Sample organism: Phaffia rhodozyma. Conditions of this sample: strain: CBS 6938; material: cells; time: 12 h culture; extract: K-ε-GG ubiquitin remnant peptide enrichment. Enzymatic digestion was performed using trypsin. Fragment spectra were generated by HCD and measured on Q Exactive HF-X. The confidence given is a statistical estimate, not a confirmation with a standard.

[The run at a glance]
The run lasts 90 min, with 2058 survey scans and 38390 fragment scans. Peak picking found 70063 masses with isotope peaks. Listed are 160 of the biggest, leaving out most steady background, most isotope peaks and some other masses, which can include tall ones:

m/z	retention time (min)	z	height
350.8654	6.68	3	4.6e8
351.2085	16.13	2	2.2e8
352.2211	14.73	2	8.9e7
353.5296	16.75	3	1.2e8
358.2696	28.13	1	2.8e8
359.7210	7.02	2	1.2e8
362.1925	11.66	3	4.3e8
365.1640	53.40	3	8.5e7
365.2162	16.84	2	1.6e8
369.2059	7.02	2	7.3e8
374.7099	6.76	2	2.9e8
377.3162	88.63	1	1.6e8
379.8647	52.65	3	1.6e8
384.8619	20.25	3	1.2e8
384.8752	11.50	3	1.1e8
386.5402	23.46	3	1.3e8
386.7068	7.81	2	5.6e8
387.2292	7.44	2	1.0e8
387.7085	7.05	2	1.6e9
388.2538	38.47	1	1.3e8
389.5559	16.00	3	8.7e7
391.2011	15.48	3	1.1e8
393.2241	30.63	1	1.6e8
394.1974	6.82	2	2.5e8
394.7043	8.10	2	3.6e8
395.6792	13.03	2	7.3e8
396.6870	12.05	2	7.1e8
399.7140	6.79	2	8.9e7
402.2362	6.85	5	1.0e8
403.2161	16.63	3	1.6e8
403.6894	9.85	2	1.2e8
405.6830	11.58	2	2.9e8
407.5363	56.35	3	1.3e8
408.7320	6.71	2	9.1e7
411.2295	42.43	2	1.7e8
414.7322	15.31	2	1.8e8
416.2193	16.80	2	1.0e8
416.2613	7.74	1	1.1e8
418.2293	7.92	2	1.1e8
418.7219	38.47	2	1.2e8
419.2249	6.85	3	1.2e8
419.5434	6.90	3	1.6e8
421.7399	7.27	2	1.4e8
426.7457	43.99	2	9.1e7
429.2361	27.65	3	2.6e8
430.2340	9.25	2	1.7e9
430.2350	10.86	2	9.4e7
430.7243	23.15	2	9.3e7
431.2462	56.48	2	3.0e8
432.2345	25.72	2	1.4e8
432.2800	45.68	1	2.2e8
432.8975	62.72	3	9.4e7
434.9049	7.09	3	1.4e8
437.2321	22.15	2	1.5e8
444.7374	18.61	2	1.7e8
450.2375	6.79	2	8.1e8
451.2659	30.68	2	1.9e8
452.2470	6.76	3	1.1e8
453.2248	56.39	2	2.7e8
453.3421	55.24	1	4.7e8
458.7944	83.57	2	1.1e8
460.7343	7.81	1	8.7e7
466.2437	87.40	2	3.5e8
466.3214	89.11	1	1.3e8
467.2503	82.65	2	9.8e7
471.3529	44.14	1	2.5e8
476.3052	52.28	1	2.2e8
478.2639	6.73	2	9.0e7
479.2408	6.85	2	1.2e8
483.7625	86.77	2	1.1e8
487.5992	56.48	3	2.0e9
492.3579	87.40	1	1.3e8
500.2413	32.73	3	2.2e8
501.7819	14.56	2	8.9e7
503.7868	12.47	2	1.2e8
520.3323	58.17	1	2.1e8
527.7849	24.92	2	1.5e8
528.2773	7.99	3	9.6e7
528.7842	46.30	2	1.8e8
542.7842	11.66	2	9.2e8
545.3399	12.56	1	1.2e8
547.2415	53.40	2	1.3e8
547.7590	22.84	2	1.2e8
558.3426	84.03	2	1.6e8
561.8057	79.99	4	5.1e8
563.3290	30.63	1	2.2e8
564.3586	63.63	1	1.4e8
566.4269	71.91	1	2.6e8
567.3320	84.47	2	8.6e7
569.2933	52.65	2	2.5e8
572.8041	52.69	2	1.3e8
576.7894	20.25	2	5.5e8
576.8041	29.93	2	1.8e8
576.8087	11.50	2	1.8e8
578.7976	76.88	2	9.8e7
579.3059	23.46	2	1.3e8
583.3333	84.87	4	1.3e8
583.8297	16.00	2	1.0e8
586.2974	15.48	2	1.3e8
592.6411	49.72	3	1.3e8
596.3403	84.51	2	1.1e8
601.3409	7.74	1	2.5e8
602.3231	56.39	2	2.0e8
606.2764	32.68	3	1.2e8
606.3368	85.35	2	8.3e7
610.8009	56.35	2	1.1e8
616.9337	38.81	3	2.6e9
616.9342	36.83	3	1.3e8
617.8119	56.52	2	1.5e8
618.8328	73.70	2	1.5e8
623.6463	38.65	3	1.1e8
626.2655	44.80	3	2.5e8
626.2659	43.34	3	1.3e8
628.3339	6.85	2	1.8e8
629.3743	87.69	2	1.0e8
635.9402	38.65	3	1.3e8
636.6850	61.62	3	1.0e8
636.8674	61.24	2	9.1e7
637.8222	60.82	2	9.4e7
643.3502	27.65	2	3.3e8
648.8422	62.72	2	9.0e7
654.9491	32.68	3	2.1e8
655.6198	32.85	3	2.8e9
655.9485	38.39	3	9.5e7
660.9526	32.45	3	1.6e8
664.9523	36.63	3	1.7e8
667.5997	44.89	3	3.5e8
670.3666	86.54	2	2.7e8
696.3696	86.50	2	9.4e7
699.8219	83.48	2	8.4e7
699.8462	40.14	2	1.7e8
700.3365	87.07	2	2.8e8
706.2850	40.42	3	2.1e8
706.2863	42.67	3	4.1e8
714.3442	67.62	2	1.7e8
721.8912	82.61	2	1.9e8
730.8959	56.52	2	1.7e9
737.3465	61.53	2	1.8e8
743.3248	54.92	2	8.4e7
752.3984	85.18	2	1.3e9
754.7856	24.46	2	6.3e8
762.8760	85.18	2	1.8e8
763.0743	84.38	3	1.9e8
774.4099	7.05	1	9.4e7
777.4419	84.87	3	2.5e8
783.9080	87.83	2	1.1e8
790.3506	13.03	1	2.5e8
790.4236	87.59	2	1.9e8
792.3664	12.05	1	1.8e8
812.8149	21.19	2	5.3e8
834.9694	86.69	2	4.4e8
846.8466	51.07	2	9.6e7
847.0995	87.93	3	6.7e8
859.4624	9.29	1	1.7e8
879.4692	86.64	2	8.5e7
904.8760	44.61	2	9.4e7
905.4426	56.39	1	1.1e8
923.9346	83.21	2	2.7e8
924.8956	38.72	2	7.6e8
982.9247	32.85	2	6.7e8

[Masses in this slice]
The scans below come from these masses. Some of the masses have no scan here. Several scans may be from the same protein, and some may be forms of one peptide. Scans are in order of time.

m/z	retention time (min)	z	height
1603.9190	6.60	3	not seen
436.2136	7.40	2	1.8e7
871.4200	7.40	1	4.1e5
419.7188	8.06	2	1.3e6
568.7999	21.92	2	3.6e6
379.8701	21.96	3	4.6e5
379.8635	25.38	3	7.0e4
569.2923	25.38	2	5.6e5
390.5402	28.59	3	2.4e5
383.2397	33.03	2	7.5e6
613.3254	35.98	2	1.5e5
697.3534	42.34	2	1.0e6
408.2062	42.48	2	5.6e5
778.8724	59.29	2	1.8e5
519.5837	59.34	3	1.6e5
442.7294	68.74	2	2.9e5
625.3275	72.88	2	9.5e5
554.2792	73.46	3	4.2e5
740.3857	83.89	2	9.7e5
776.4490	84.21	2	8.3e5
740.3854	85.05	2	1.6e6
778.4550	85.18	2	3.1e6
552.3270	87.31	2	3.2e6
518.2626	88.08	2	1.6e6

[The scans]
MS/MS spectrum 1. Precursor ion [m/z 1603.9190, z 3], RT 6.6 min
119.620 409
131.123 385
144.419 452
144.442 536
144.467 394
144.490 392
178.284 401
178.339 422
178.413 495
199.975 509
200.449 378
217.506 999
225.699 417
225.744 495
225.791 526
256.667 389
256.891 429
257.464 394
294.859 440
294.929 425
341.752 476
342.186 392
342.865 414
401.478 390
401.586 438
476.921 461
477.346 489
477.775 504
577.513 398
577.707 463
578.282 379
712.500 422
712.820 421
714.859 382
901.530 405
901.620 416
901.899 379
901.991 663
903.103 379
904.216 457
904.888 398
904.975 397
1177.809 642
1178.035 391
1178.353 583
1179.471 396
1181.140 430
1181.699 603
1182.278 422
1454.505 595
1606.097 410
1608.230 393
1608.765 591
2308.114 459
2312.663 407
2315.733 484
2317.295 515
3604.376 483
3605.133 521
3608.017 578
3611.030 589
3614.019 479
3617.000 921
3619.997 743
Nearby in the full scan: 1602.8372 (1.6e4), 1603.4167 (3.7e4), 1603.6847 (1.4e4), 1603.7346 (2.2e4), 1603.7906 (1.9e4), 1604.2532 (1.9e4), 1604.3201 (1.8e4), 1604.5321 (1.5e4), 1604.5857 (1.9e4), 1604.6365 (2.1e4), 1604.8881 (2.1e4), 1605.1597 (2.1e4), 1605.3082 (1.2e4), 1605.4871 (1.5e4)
Candidate: no confident match

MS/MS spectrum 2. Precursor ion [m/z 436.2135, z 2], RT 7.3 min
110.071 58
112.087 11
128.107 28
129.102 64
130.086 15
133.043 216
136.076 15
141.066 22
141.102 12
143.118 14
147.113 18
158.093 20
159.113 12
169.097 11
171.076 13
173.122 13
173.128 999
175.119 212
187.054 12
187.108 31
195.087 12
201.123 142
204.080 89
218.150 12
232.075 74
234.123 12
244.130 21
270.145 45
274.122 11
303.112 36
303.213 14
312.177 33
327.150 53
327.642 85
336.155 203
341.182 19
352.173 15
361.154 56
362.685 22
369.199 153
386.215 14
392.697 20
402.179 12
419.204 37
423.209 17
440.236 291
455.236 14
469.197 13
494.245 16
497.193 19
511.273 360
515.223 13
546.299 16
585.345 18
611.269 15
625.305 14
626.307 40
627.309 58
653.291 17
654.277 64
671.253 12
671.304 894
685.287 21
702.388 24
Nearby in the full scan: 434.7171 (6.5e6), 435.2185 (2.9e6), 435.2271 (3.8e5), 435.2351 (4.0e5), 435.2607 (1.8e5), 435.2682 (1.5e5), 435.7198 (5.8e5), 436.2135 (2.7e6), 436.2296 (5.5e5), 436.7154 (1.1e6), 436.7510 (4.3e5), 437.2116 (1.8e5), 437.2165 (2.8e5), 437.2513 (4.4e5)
Candidate: SIC(+57.02)AAGHR
Confidence: almost certain, 99%
Source protein: Proteasome subunit beta (A0A0F7SRC5, Phaffia rhodozyma)
Labelled peaks: imm H = 110.071, imm R-NH3 = 112.087, imm C(cam) = 133.043, y1-NH3 = 158.093, a2 = 173.128, y1 = 175.119, internal-GH = 195.087, b2 = 201.123, internal-C(+57.02)A-CO = 204.080, internal-C(+57.02)A = 232.075, internal-IC(+57.02) = 274.122, internal-C(+57.02)AA = 303.112, y2 = 312.177, y6-NH3++ = 327.642, y6++ = 336.155, y3-NH3 = 352.173, b3 = 361.154, y3 = 369.199, y7++ = 392.697, y4-NH3 = 423.209, y4 = 440.236, y5-NH3 = 494.245, y5 = 511.273, y6-NH3 = 654.277, y6 = 671.304

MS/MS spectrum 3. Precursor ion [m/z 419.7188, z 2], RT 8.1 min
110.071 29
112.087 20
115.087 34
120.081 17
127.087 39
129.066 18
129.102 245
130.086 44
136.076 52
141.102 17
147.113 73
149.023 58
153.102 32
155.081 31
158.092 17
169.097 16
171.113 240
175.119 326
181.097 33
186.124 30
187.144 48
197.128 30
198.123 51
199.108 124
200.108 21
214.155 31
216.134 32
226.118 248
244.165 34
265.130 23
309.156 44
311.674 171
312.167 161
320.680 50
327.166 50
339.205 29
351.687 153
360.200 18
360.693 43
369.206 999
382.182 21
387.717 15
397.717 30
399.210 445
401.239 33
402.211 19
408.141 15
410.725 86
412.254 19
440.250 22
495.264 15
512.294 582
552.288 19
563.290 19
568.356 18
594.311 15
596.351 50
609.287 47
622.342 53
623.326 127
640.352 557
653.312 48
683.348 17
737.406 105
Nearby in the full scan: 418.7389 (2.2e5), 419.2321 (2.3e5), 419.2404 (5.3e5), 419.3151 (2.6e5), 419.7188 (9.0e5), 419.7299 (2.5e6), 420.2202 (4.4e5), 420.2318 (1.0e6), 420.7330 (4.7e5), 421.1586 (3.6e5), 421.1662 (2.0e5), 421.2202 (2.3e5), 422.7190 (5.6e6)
Candidate: GKEDYVK
Confidence: more likely than not, 65%
Source protein: Peroxidase (A0A0F7SN55, Phaffia rhodozyma), if the peptide is right
Labelled peaks: y1-H2O = 129.102, y1-NH3 = 130.086, imm Y = 136.076, y1 = 147.113, b2-NH3 = 169.097, b2 = 186.124, y5++ = 327.166, y5 = 653.312
Probable co-eluting peptide: TPQISHR, charge 2, m/z 419.73; its peaks: y1 = 175.119, b2 = 199.108, y3 = 399.210, b4 = 440.250, y4 = 512.294, y5 = 640.352, y6 = 737.406

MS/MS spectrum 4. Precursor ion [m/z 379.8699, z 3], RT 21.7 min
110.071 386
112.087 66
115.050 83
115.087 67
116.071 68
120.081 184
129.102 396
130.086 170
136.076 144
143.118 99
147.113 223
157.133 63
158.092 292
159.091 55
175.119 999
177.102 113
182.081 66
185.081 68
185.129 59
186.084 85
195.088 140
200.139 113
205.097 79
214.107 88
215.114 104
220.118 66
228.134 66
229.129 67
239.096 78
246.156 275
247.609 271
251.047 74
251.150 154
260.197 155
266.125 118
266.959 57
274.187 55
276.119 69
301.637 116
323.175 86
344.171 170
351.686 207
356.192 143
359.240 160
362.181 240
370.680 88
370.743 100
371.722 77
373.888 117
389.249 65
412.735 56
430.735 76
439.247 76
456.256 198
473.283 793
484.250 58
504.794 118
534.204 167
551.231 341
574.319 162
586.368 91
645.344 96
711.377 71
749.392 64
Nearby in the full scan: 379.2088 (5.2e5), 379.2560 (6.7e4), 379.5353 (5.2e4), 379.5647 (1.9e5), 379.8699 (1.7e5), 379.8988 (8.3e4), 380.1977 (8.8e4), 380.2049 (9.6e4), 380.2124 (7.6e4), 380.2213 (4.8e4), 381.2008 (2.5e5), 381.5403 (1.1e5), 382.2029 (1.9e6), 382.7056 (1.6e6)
Candidate: HGANNGLNLAR via the M+1 peak
Confidence: almost certain, 99%
Source protein: Peroxidase (A0A0F7SN55, Phaffia rhodozyma)
Labelled peaks: imm H = 110.071, imm R-NH3 = 112.087, internal-LA-CO = 157.133, y1-NH3 = 158.092, y1 = 175.119, internal-LA = 185.129, b2 = 195.088, internal-LN-CO = 200.139, internal-LN = 228.134, y2-NH3 = 229.129, b5-NH3++ = 239.096, y2 = 246.156, b5++ = 247.609, b3 = 266.125, b6++ = 276.119, y3 = 359.240, y4-NH3 = 456.256, y4 = 473.283, b6-NH3 = 534.204, b6 = 551.231, y5 = 586.368

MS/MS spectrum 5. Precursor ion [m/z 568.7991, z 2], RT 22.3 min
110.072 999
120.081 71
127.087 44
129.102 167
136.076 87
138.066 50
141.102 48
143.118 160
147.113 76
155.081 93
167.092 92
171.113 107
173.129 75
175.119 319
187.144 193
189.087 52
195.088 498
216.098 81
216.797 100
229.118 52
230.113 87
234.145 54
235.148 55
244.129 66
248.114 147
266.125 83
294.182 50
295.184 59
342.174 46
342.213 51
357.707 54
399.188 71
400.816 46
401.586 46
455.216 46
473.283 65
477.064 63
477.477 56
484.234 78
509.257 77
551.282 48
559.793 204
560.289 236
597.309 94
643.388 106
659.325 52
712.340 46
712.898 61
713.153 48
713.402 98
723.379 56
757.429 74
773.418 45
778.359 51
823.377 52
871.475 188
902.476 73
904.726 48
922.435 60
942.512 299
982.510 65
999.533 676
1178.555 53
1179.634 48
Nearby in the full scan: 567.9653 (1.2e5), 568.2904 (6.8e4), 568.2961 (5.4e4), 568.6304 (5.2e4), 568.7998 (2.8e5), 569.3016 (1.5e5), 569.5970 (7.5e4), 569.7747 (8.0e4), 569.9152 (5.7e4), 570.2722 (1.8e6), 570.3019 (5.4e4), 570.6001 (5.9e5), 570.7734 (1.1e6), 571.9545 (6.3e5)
Candidate: HGANNGLNLAR
Confidence: almost certain, 99%
Source protein: Peroxidase (A0A0F7SN55, Phaffia rhodozyma)
Labelled peaks: imm H = 110.072, internal-GL-CO = 143.118, a2 = 167.092, internal-GL = 171.113, y1 = 175.119, b2 = 195.088, b3-H2O = 248.114, b3 = 266.125, y3-NH3 = 342.213, y4 = 473.283, p-H2O++ = 559.793, p-NH3++ = 560.289, y6 = 643.388, y7 = 757.429, b8 = 778.359, y8 = 871.475, y9 = 942.512, y10-NH3 = 982.510, y10 = 999.533

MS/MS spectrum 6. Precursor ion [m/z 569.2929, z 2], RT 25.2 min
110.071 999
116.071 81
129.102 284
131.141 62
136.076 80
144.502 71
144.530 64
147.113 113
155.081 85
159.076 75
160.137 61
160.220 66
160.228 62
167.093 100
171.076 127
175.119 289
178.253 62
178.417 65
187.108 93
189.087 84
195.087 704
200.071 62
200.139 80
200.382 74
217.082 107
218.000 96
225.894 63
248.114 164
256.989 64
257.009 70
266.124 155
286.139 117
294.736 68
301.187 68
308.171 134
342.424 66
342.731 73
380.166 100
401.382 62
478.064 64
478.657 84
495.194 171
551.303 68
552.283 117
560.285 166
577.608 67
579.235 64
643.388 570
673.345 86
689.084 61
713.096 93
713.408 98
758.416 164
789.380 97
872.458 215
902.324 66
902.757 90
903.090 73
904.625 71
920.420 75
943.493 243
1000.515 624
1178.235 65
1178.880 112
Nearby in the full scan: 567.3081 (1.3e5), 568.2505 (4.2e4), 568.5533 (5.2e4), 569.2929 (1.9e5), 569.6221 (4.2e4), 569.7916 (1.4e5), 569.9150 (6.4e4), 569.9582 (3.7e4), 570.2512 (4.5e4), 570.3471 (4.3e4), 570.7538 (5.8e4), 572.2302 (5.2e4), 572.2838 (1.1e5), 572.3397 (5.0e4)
Relative to scan 5, the neutral mass is about 0.99 Da heavier. Recurring here: scan 5's b2, b3, y1 and y6. Shifted by that mass: that scan's y7 to 758.416, y8 to 872.458, y9 to 943.493, y10 to 1000.515.
Candidate: HGANN(+0.98)GLNLAR
Confidence: almost certain, 99%
Source protein: Peroxidase (A0A0F7SN55, Phaffia rhodozyma)
Labelled peaks: imm H = 110.071, a2 = 167.093, y1 = 175.119, b2 = 195.087, b3-H2O = 248.114, b3 = 266.124, internal-N(+0.98)GL = 286.139, b4 = 380.166, b5 = 495.194, p-H2O++ = 560.285, y6 = 643.388, y7 = 758.416, y8 = 872.458, y9 = 943.493, y10 = 1000.515

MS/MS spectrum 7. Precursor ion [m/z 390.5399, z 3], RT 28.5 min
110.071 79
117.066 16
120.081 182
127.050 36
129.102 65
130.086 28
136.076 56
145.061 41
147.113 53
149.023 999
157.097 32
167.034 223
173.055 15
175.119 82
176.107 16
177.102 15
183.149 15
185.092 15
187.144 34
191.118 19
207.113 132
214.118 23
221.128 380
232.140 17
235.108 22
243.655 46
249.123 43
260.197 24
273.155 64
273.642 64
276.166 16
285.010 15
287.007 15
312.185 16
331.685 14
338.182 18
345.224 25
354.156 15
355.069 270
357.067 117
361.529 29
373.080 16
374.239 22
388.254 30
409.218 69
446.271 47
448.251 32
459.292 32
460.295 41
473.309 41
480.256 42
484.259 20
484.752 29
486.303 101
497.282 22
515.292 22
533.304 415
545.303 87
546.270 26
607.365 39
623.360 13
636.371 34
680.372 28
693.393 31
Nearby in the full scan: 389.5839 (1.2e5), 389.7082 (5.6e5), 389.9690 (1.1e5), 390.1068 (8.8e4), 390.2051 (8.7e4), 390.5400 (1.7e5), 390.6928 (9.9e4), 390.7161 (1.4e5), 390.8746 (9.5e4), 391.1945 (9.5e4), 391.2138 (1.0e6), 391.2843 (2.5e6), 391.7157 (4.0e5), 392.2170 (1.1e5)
Candidate: SPQSFHPITR
Confidence: highly likely, 90%
Source protein: trimethyllysine dioxygenase (A0A0F7SSM8, Phaffia rhodozyma)
Labelled peaks: imm H = 110.071, imm F = 120.081, a2 = 157.097, y1 = 175.119, b2 = 185.092, y4++ = 243.655, y2 = 276.166, y5++ = 312.185, y9+++ = 361.529, y8-H2O++ = 484.259, y8-NH3++ = 484.752, y4 = 486.303, y5 = 623.360

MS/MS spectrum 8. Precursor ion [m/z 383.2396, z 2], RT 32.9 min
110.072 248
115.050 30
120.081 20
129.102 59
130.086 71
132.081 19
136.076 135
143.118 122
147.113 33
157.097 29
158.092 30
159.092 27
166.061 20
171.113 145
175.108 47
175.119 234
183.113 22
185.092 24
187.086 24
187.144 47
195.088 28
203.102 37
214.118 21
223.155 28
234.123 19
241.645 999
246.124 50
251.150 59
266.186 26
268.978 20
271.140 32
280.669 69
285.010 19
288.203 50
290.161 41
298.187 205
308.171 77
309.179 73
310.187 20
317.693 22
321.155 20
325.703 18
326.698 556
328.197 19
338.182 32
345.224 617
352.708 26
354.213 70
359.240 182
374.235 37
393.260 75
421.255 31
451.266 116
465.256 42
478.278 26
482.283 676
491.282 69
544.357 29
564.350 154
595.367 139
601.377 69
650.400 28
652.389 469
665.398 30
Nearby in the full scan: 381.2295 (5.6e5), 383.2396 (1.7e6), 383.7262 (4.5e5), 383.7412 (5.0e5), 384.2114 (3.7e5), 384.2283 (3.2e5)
Candidate: LGLHGLR
Confidence: almost certain, 99%
Source protein: ADP-ribosylation factor (A0A0F7ST88, Phaffia rhodozyma)
Labelled peaks: imm H = 110.072, a2 = 143.118, y1-NH3 = 158.092, b2 = 171.113, y1 = 175.119, internal-HG = 195.088, internal-LH-CO = 223.155, y4++ = 241.645, internal-LH = 251.150, b3-H2O = 266.186, y2 = 288.203, y5++ = 298.187, internal-GLH = 308.171, y6++ = 326.698, y3-NH3 = 328.197, y3 = 345.224, p-H2O++ = 374.235, a4 = 393.260, b4 = 421.255, y4-NH3 = 465.256, b5 = 478.278, y4 = 482.283, y5 = 595.367, y6 = 652.389

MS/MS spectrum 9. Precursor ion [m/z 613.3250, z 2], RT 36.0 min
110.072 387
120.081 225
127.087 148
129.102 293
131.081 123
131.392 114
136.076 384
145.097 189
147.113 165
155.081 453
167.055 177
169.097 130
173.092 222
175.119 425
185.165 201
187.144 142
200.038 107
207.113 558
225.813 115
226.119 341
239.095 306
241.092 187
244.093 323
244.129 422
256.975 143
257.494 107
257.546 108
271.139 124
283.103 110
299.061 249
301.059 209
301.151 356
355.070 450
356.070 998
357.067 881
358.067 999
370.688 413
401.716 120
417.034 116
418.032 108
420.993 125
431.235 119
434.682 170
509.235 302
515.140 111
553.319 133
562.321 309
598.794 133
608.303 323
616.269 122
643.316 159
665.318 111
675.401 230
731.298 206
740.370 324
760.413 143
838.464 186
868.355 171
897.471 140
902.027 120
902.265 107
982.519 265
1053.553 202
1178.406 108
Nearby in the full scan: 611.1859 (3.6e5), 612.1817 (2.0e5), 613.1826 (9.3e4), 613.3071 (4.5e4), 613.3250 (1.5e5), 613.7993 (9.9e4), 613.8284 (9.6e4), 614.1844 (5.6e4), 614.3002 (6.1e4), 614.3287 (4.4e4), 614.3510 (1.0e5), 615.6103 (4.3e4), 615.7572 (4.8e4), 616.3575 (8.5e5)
Candidate: ATAGSYIASGTVK
Confidence: almost certain, 99%
Source protein: Proteasome subunit beta (A0A0F7SRC5, Phaffia rhodozyma)
Labelled peaks: y1-H2O = 129.102, imm Y = 136.076, a2 = 145.097, y1 = 147.113, b2-H2O = 155.081, b2 = 173.092, b3-H2O = 226.119, b3 = 244.129, b4 = 301.151, y6 = 562.321, y7 = 675.401, y8 = 838.464, y10 = 982.519, y11 = 1053.553

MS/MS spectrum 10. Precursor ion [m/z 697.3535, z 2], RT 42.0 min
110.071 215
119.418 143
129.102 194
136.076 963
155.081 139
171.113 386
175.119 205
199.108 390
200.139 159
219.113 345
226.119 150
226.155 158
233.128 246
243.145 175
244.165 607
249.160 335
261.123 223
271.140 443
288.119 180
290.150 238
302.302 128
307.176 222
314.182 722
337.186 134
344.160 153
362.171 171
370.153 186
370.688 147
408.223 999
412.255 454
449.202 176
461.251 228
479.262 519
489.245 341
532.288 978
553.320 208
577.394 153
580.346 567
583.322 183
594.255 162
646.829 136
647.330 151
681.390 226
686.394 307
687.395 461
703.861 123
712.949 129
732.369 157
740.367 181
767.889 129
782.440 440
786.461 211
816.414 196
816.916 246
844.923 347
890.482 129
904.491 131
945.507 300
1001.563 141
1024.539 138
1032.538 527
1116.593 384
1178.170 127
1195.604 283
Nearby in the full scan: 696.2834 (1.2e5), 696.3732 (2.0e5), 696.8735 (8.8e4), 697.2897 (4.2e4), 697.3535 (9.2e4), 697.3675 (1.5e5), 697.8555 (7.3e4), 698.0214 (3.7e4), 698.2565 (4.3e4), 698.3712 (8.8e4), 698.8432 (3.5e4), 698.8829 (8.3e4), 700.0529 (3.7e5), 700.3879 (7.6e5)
Candidate: no peptide assigned

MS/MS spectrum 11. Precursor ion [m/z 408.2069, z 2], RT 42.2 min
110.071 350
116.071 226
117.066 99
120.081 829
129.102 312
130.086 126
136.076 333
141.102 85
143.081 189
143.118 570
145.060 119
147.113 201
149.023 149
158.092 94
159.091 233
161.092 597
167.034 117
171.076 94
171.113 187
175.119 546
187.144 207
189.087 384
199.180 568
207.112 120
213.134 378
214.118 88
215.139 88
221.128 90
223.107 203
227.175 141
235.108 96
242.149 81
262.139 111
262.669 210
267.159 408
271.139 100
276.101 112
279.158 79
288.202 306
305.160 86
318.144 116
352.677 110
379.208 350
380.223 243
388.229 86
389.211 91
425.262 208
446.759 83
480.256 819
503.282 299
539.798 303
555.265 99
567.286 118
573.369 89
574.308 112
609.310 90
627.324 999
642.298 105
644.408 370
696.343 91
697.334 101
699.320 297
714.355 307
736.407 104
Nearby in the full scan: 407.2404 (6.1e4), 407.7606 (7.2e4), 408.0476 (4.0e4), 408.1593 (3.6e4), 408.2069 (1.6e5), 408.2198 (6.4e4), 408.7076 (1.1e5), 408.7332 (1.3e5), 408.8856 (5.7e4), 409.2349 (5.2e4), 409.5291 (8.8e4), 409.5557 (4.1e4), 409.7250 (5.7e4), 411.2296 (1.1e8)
Candidate: TSFTGFR
Confidence: almost certain, 99%
Source protein: trimethyllysine dioxygenase (A0A0F7SSM8, Phaffia rhodozyma)
Labelled peaks: imm F = 120.081, y1-NH3 = 158.092, a2 = 161.092, b2-H2O = 171.076, y1 = 175.119, b2 = 189.087, y2-NH3 = 305.160, b3-H2O = 318.144, y3 = 379.208, y4 = 480.256, y5-H2O = 609.310, y5 = 627.324, y6-H2O = 696.343, y6-NH3 = 697.334, y6 = 714.355

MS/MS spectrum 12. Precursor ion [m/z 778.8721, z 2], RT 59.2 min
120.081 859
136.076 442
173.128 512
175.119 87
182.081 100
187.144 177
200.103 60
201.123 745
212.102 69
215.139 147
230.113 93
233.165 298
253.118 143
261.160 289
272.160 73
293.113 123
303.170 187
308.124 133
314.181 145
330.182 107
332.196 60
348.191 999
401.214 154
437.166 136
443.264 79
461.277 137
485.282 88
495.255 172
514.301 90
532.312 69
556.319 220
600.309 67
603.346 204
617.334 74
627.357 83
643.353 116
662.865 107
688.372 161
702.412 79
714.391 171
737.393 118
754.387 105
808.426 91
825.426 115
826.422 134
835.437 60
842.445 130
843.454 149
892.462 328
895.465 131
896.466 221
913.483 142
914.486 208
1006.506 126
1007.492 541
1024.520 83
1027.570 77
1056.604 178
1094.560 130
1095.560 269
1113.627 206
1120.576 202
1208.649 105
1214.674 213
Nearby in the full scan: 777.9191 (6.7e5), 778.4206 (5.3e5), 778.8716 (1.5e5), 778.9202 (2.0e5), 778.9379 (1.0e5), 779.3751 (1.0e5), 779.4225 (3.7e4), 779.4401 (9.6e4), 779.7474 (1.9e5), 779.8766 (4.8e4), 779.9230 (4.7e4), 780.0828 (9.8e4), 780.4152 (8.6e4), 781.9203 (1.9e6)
Candidate: SGYELDGFAEK(+114.04)AR
Confidence: almost certain, 99%
Source protein: Uncharacterized protein (A0A0F7SNP1, Phaffia rhodozyma)
Labelled peaks: imm F = 120.081, imm Y = 136.076, y1 = 175.119, b3 = 308.124, b4 = 437.166, y4-NH3 = 600.309, y4 = 617.334, y5 = 688.372, y6 = 835.437, y7 = 892.462, y8 = 1007.492, y9 = 1120.576

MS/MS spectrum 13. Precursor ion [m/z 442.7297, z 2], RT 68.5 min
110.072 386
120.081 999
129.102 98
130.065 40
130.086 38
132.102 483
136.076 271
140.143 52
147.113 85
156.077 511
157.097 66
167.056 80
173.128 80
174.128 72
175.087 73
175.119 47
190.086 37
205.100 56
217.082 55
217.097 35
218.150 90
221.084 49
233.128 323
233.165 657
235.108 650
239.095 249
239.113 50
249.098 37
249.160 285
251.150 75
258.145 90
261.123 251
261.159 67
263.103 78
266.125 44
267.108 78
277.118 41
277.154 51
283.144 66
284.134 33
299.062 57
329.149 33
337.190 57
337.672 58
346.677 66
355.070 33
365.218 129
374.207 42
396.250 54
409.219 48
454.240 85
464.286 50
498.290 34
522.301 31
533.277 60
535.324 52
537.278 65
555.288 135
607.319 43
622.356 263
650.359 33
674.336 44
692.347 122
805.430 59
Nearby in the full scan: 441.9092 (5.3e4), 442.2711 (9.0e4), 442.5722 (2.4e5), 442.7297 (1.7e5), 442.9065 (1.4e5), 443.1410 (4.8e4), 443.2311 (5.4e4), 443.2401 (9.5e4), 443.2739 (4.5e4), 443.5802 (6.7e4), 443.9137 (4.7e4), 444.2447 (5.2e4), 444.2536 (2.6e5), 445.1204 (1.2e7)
Candidate: DFSAVFAK
Confidence: almost certain, 99%
Source protein: Peroxidase (A0A0F7SN55, Phaffia rhodozyma)
Labelled peaks: imm F = 120.081, y1-H2O = 129.102, y1-NH3 = 130.086, y1 = 147.113, y2 = 218.150, a2 = 235.108, internal-SAV = 258.145, b2 = 263.103, y3 = 365.218, y4 = 464.286, y5 = 535.324, y6 = 622.356

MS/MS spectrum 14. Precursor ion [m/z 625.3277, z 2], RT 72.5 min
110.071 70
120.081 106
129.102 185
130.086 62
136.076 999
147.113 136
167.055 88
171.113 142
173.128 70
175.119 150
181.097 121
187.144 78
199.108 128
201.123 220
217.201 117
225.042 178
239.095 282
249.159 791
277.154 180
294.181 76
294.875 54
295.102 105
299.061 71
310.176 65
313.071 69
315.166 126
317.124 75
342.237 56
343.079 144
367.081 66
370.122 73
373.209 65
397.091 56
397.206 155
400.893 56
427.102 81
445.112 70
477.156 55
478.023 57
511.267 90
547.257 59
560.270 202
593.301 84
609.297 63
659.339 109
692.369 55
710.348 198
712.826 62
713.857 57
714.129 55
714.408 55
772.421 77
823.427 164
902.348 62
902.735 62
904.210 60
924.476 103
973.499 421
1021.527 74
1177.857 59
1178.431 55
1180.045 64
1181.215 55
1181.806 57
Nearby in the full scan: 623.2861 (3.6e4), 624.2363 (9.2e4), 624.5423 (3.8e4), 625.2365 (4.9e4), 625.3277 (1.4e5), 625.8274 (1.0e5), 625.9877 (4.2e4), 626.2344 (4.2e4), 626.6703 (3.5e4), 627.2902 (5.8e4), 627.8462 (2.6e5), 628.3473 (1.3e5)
Candidate: YLSNLVYSYK
Confidence: almost certain, 99%
Source protein: Proteasome subunit beta (A0A0F7SRC5, Phaffia rhodozyma)
Labelled peaks: y1-H2O = 129.102, y1-NH3 = 130.086, imm Y = 136.076, y1 = 147.113, a2 = 249.159, b2 = 277.154, y2 = 310.176, internal-LSN = 315.166, y3 = 397.206, y4 = 560.270, y5 = 659.339, y6 = 772.421, y8 = 973.499

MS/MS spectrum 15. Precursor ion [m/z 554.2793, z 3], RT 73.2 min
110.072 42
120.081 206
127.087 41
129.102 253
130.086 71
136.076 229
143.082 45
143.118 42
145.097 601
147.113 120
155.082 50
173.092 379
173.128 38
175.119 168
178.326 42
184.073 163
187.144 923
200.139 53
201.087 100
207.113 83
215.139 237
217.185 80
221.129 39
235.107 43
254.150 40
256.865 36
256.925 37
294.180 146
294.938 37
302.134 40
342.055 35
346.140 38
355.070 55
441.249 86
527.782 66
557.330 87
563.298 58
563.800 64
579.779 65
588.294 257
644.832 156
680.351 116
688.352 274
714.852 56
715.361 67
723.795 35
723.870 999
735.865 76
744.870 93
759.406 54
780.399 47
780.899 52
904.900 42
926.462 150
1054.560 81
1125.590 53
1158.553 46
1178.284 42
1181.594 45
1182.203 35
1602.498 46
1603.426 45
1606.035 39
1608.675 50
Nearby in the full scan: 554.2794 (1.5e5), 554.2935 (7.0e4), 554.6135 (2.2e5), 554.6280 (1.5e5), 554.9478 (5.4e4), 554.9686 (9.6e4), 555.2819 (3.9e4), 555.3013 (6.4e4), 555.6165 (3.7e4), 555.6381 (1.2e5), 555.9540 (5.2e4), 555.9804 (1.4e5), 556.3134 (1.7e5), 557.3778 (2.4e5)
Candidate: TAEAYAKDEQLFFK
Confidence: almost certain, 99%
Source protein: Peroxidase (A0A0F7SN55, Phaffia rhodozyma)
Labelled peaks: imm F = 120.081, y1-H2O = 129.102, y1-NH3 = 130.086, imm Y = 136.076, a2 = 145.097, y1 = 147.113, b2-H2O = 155.082, b2 = 173.092, y3++ = 221.129, y2 = 294.180, b3 = 302.134, y3 = 441.249, y8++ = 527.782, y9++ = 563.298, y9++ M+1 = 563.800, y10++ = 644.832, y11++ = 680.351, y12-H2O++ = 735.865, y12++ = 744.870, y7 = 926.462, y8 = 1054.560, y9 = 1125.590

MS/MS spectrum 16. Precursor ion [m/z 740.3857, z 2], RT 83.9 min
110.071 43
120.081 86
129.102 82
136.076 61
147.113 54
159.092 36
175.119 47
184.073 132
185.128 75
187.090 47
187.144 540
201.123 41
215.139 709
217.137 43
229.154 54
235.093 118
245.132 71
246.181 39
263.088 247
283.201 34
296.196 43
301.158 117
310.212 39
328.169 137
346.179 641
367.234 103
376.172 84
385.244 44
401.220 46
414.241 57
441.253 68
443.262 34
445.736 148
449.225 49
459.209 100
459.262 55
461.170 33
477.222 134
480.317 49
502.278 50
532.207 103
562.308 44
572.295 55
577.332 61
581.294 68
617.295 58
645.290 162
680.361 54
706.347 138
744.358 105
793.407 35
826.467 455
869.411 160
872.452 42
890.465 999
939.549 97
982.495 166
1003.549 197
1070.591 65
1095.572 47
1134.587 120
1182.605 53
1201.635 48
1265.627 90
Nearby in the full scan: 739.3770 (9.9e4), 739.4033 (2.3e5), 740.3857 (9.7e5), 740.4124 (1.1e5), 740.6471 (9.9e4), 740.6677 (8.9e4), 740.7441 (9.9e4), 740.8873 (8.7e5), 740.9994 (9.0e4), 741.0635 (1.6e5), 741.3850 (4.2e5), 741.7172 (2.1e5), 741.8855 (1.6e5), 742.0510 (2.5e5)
Candidate: TLMMLPTDM(+15.99)AIVK
Confidence: almost certain, 99%
Source protein: Peroxidase (A0A0F7SN55, Phaffia rhodozyma)
Labelled peaks: y1-H2O = 129.102, y1 = 147.113, internal-AI = 185.128, a2 = 187.144, b2 = 215.139, internal-LM-CO = 217.137, y2-NH3 = 229.154, internal-MM-CO = 235.093, internal-LM = 245.132, y2 = 246.181, internal-MM = 263.088, b3-H2O = 328.169, b3 = 346.179, internal-LMM = 376.172, y8++ = 445.736, a4 = 449.225, b4-H2O = 459.209, internal-PTDM(+15.99) = 461.170, b4 = 477.222, y9++ = 502.278, internal-PTDM(+15.99)A = 532.207, b5-H2O = 572.295, y5 = 577.332, internal-PTDM(+15.99)AI = 645.290, y7 = 793.407, y8-CH4SO = 826.467, y8-H2O = 872.452, y8 = 890.465, y9-CH4SO = 939.549, y9 = 1003.549, y10-CH4SO = 1070.591, y10 = 1134.587, y11-CH4SO = 1201.635, y11 = 1265.627

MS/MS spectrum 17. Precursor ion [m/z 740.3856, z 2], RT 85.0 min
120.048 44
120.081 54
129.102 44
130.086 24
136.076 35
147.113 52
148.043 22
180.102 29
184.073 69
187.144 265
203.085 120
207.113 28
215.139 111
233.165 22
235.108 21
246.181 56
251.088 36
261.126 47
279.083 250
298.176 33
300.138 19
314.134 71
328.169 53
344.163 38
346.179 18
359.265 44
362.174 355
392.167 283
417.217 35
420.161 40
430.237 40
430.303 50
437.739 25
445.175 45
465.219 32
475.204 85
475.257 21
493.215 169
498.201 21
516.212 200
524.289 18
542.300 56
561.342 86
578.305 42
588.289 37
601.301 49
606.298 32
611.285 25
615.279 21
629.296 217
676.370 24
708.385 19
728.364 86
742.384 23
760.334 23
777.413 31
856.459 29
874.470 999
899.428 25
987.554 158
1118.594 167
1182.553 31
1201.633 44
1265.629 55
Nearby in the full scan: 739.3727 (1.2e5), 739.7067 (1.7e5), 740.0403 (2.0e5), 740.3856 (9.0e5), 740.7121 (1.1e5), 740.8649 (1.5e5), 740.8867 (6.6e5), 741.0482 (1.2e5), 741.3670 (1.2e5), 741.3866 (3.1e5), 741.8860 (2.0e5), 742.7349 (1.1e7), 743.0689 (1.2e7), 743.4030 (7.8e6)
The same precursor as scan 16. A modification may sit on another residue here, which would move the fragments between the two sites. The peaks in common include that scan's b2, y1, y2 and y11.
Candidate: TLM(+15.99)MLPTDMAIVK
Confidence: almost certain, 99%
Source protein: Peroxidase (A0A0F7SN55, Phaffia rhodozyma)
Labelled peaks: y1-H2O = 129.102, y1-NH3 = 130.086, y1 = 147.113, a2 = 187.144, internal-MA = 203.085, b2 = 215.139, y2 = 246.181, internal-M(+15.99)M-CO = 251.088, internal-LM(+15.99) = 261.126, internal-M(+15.99)M = 279.083, b3-CH4SO = 298.176, internal-PTD = 314.134, b3-H2O = 344.163, y3 = 359.265, b3 = 362.174, internal-LM(+15.99)M = 392.167, y4 = 430.303, y8++ = 437.739, internal-PTDM = 445.175, a4 = 465.219, b4-H2O = 475.204, b4 = 493.215, internal-PTDMA = 516.212, b5-CH4SO = 542.300, y5 = 561.342, a5 = 578.305, b5-H2O = 588.289, b5 = 606.298, internal-PTDMAI = 629.296, y6 = 676.370, p-CH4SO++ = 708.385, y7 = 777.413, y8-H2O = 856.459, y8 = 874.470, y9 = 987.554, y10 = 1118.594, y11-CH4SO = 1201.633, y11 = 1265.629

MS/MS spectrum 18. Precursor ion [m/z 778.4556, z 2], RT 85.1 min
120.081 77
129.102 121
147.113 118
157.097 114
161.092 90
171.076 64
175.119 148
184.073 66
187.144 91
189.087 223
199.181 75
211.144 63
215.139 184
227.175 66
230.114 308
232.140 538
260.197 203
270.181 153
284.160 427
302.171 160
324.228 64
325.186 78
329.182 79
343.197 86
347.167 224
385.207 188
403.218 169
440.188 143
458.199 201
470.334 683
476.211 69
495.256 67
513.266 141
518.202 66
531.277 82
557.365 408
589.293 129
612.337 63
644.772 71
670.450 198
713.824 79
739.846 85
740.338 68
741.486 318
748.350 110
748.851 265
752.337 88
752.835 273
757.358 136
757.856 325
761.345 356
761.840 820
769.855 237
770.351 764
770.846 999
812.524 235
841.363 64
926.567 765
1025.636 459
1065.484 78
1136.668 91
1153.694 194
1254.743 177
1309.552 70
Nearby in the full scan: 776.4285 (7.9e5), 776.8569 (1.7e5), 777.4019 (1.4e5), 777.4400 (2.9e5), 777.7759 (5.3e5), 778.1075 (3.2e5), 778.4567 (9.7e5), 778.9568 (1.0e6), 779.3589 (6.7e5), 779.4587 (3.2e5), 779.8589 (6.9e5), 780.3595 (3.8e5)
Candidate: TSLTQVNAALSPILK
Confidence: almost certain, 99%
Source protein: Protein involved in rRNA processing (A0A0F7SR28, Phaffia rhodozyma)
Labelled peaks: y1-H2O = 129.102, y1 = 147.113, a2 = 161.092, b2-H2O = 171.076, internal-LT-CO = 187.144, b2 = 189.087, internal-IL-CO = 199.181, internal-PI = 211.144, internal-LT = 215.139, internal-IL = 227.175, internal-TQ = 230.114, y2 = 260.197, b3-H2O = 284.160, b3 = 302.171, internal-PIL = 324.228, internal-LTQ-H2O = 325.186, internal-TQV = 329.182, internal-LTQ = 343.197, b4-H2O = 385.207, b4 = 403.218, y4 = 470.334, b5-H2O = 513.266, b5 = 531.277, y5 = 557.365, b6-H2O = 612.337, y6 = 670.450, y7 = 741.486, y8 = 812.524, y9 = 926.567, y10 = 1025.636, y11-NH3 = 1136.668, y11 = 1153.694, y12 = 1254.743

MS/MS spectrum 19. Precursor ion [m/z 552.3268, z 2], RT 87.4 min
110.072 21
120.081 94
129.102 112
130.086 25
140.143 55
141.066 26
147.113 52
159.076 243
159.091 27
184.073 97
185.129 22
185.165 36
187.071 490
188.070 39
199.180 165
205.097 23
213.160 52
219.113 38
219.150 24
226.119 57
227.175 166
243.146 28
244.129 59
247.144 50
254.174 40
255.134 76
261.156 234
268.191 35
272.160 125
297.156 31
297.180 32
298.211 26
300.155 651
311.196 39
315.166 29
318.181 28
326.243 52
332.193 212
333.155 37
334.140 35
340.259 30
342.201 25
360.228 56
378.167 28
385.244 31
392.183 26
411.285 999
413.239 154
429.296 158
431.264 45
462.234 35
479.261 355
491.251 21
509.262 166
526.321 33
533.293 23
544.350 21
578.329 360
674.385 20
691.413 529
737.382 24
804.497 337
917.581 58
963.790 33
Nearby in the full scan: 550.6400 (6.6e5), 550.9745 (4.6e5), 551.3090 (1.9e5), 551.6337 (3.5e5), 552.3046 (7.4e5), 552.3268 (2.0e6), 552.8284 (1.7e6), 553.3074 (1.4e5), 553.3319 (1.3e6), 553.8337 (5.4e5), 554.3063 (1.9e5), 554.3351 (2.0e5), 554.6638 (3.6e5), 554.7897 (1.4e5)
Candidate: DALLLVFANK
Confidence: almost certain, 99%
Source protein: ADP-ribosylation factor (A0A0F7ST88, Phaffia rhodozyma)
Labelled peaks: imm F = 120.081, y1-H2O = 129.102, y1-NH3 = 130.086, y1 = 147.113, a2 = 159.076, internal-AL = 185.129, internal-LV-CO = 185.165, b2 = 187.071, internal-LL-CO = 199.180, internal-LV = 213.160, internal-FA = 219.113, internal-VF-CO = 219.150, internal-LL = 227.175, y2-H2O = 243.146, y2-NH3 = 244.129, internal-VF = 247.144, y2 = 261.156, a3 = 272.160, internal-ALL = 298.211, b3 = 300.155, y3-NH3 = 315.166, internal-VFA = 318.181, internal-LLV = 326.243, y3 = 332.193, internal-FAN = 333.155, internal-LLL = 340.259, internal-LVF = 360.228, a4 = 385.244, b4 = 413.239, internal-LVFA = 431.264, y4-NH3 = 462.234, y4 = 479.261, b5 = 526.321, y5 = 578.329, y6-NH3 = 674.385, y6 = 691.413, y7 = 804.497, y8 = 917.581

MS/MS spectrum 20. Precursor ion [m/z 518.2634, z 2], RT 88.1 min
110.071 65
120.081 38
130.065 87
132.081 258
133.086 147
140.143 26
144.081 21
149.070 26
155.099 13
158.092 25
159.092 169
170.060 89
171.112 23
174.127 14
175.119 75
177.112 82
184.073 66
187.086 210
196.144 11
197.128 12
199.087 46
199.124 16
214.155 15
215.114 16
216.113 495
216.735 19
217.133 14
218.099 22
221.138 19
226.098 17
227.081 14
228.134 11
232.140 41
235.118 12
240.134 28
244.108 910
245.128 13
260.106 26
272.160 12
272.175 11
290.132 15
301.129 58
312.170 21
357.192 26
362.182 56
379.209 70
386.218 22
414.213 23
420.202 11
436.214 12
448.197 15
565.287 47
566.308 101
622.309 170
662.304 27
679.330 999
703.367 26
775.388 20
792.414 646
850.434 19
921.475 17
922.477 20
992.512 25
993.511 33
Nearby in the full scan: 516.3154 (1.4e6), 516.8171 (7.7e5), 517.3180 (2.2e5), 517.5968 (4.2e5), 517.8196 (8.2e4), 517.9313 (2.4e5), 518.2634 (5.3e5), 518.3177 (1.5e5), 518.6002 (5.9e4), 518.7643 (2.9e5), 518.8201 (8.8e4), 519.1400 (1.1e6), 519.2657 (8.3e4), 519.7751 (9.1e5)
Candidate: GWLGGWFGR
Confidence: almost certain, 99%
Source protein: Signal recognition particle subunit SRP68 (A0A0F7STF3, Phaffia rhodozyma)
Labelled peaks: imm F = 120.081, y1-NH3 = 158.092, imm W = 159.092, internal-LG = 171.112, y1 = 175.119, y2-NH3 = 215.114, a2 = 216.113, b2-H2O = 226.098, internal-LGG = 228.134, y2 = 232.140, b2 = 244.108, internal-GGW = 301.129, b3 = 357.192, y3-NH3 = 362.182, y3 = 379.209, a4 = 386.218, b4 = 414.213, internal-GGWF = 448.197, y4 = 565.287, y5 = 622.309, y6-NH3 = 662.304, y6 = 679.330, y7-NH3 = 775.388, y7 = 792.414

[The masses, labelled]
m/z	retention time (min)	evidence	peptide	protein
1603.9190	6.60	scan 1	not assigned	-
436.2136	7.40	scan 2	SIC(+57.02)AAGHR	Proteasome subunit beta (A0A0F7SRC5)
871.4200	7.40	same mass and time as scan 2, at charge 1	SIC(+57.02)AAGHR	Proteasome subunit beta (A0A0F7SRC5)
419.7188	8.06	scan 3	GKEDYVK (uncertain)	Peroxidase (A0A0F7SN55), if the peptide is right
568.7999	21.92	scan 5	HGANNGLNLAR	Peroxidase (A0A0F7SN55)
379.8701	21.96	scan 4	HGANNGLNLAR via the M+1 peak	Peroxidase (A0A0F7SN55)
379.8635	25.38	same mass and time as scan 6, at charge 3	HGANN(+0.98)GLNLAR	Peroxidase (A0A0F7SN55)
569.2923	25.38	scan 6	HGANN(+0.98)GLNLAR	Peroxidase (A0A0F7SN55)
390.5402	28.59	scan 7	SPQSFHPITR	trimethyllysine dioxygenase (A0A0F7SSM8)
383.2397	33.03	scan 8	LGLHGLR	ADP-ribosylation factor (A0A0F7ST88)
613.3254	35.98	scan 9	ATAGSYIASGTVK	Proteasome subunit beta (A0A0F7SRC5)
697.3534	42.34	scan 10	not assigned	-
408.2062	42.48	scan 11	TSFTGFR	trimethyllysine dioxygenase (A0A0F7SSM8)
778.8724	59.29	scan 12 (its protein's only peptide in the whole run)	SGYELDGFAEK(+114.04)AR	Uncharacterized protein (A0A0F7SNP1) (rests on one peptide)
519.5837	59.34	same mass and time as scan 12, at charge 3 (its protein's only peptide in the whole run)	SGYELDGFAEK(+114.04)AR	Uncharacterized protein (A0A0F7SNP1) (rests on one peptide)
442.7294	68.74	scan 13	DFSAVFAK	Peroxidase (A0A0F7SN55)
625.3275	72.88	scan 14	YLSNLVYSYK	Proteasome subunit beta (A0A0F7SRC5)
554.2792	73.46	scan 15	TAEAYAKDEQLFFK	Peroxidase (A0A0F7SN55)
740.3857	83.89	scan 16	TLMMLPTDM(+15.99)AIVK	Peroxidase (A0A0F7SN55)
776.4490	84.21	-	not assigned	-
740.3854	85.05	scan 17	TLM(+15.99)MLPTDMAIVK	Peroxidase (A0A0F7SN55)
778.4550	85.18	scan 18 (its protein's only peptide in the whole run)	TSLTQVNAALSPILK	Protein involved in rRNA processing (A0A0F7SR28) (rests on one peptide)
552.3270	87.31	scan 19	DALLLVFANK	ADP-ribosylation factor (A0A0F7ST88)
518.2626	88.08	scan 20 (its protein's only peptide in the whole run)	GWLGGWFGR	Signal recognition particle subunit SRP68 (A0A0F7STF3) (rests on one peptide)

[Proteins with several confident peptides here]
- Scans 2, 9 and 14: 3 peptides of Proteasome subunit beta (A0A0F7SRC5, Phaffia rhodozyma). These scans cover residues 83-95, 145-154 and 222-229 of its 299 residues.
- Scans 4, 5, 6, 13, 15, 16 and 17: 4 peptides of Peroxidase (A0A0F7SN55, Phaffia rhodozyma). These scans cover residues 163-173, 313-325 and 332-353 of its 384 residues. Scan 3 may belong here too.
- Scans 7 and 11: 2 peptides of trimethyllysine dioxygenase (A0A0F7SSM8, Phaffia rhodozyma). These scans cover residues 85-94 and 414-420 of its 465 residues.
- Scans 8 and 19: 2 peptides of ADP-ribosylation factor (A0A0F7ST88, Phaffia rhodozyma). These scans cover residues 118-127 and 143-149 of its 181 residues.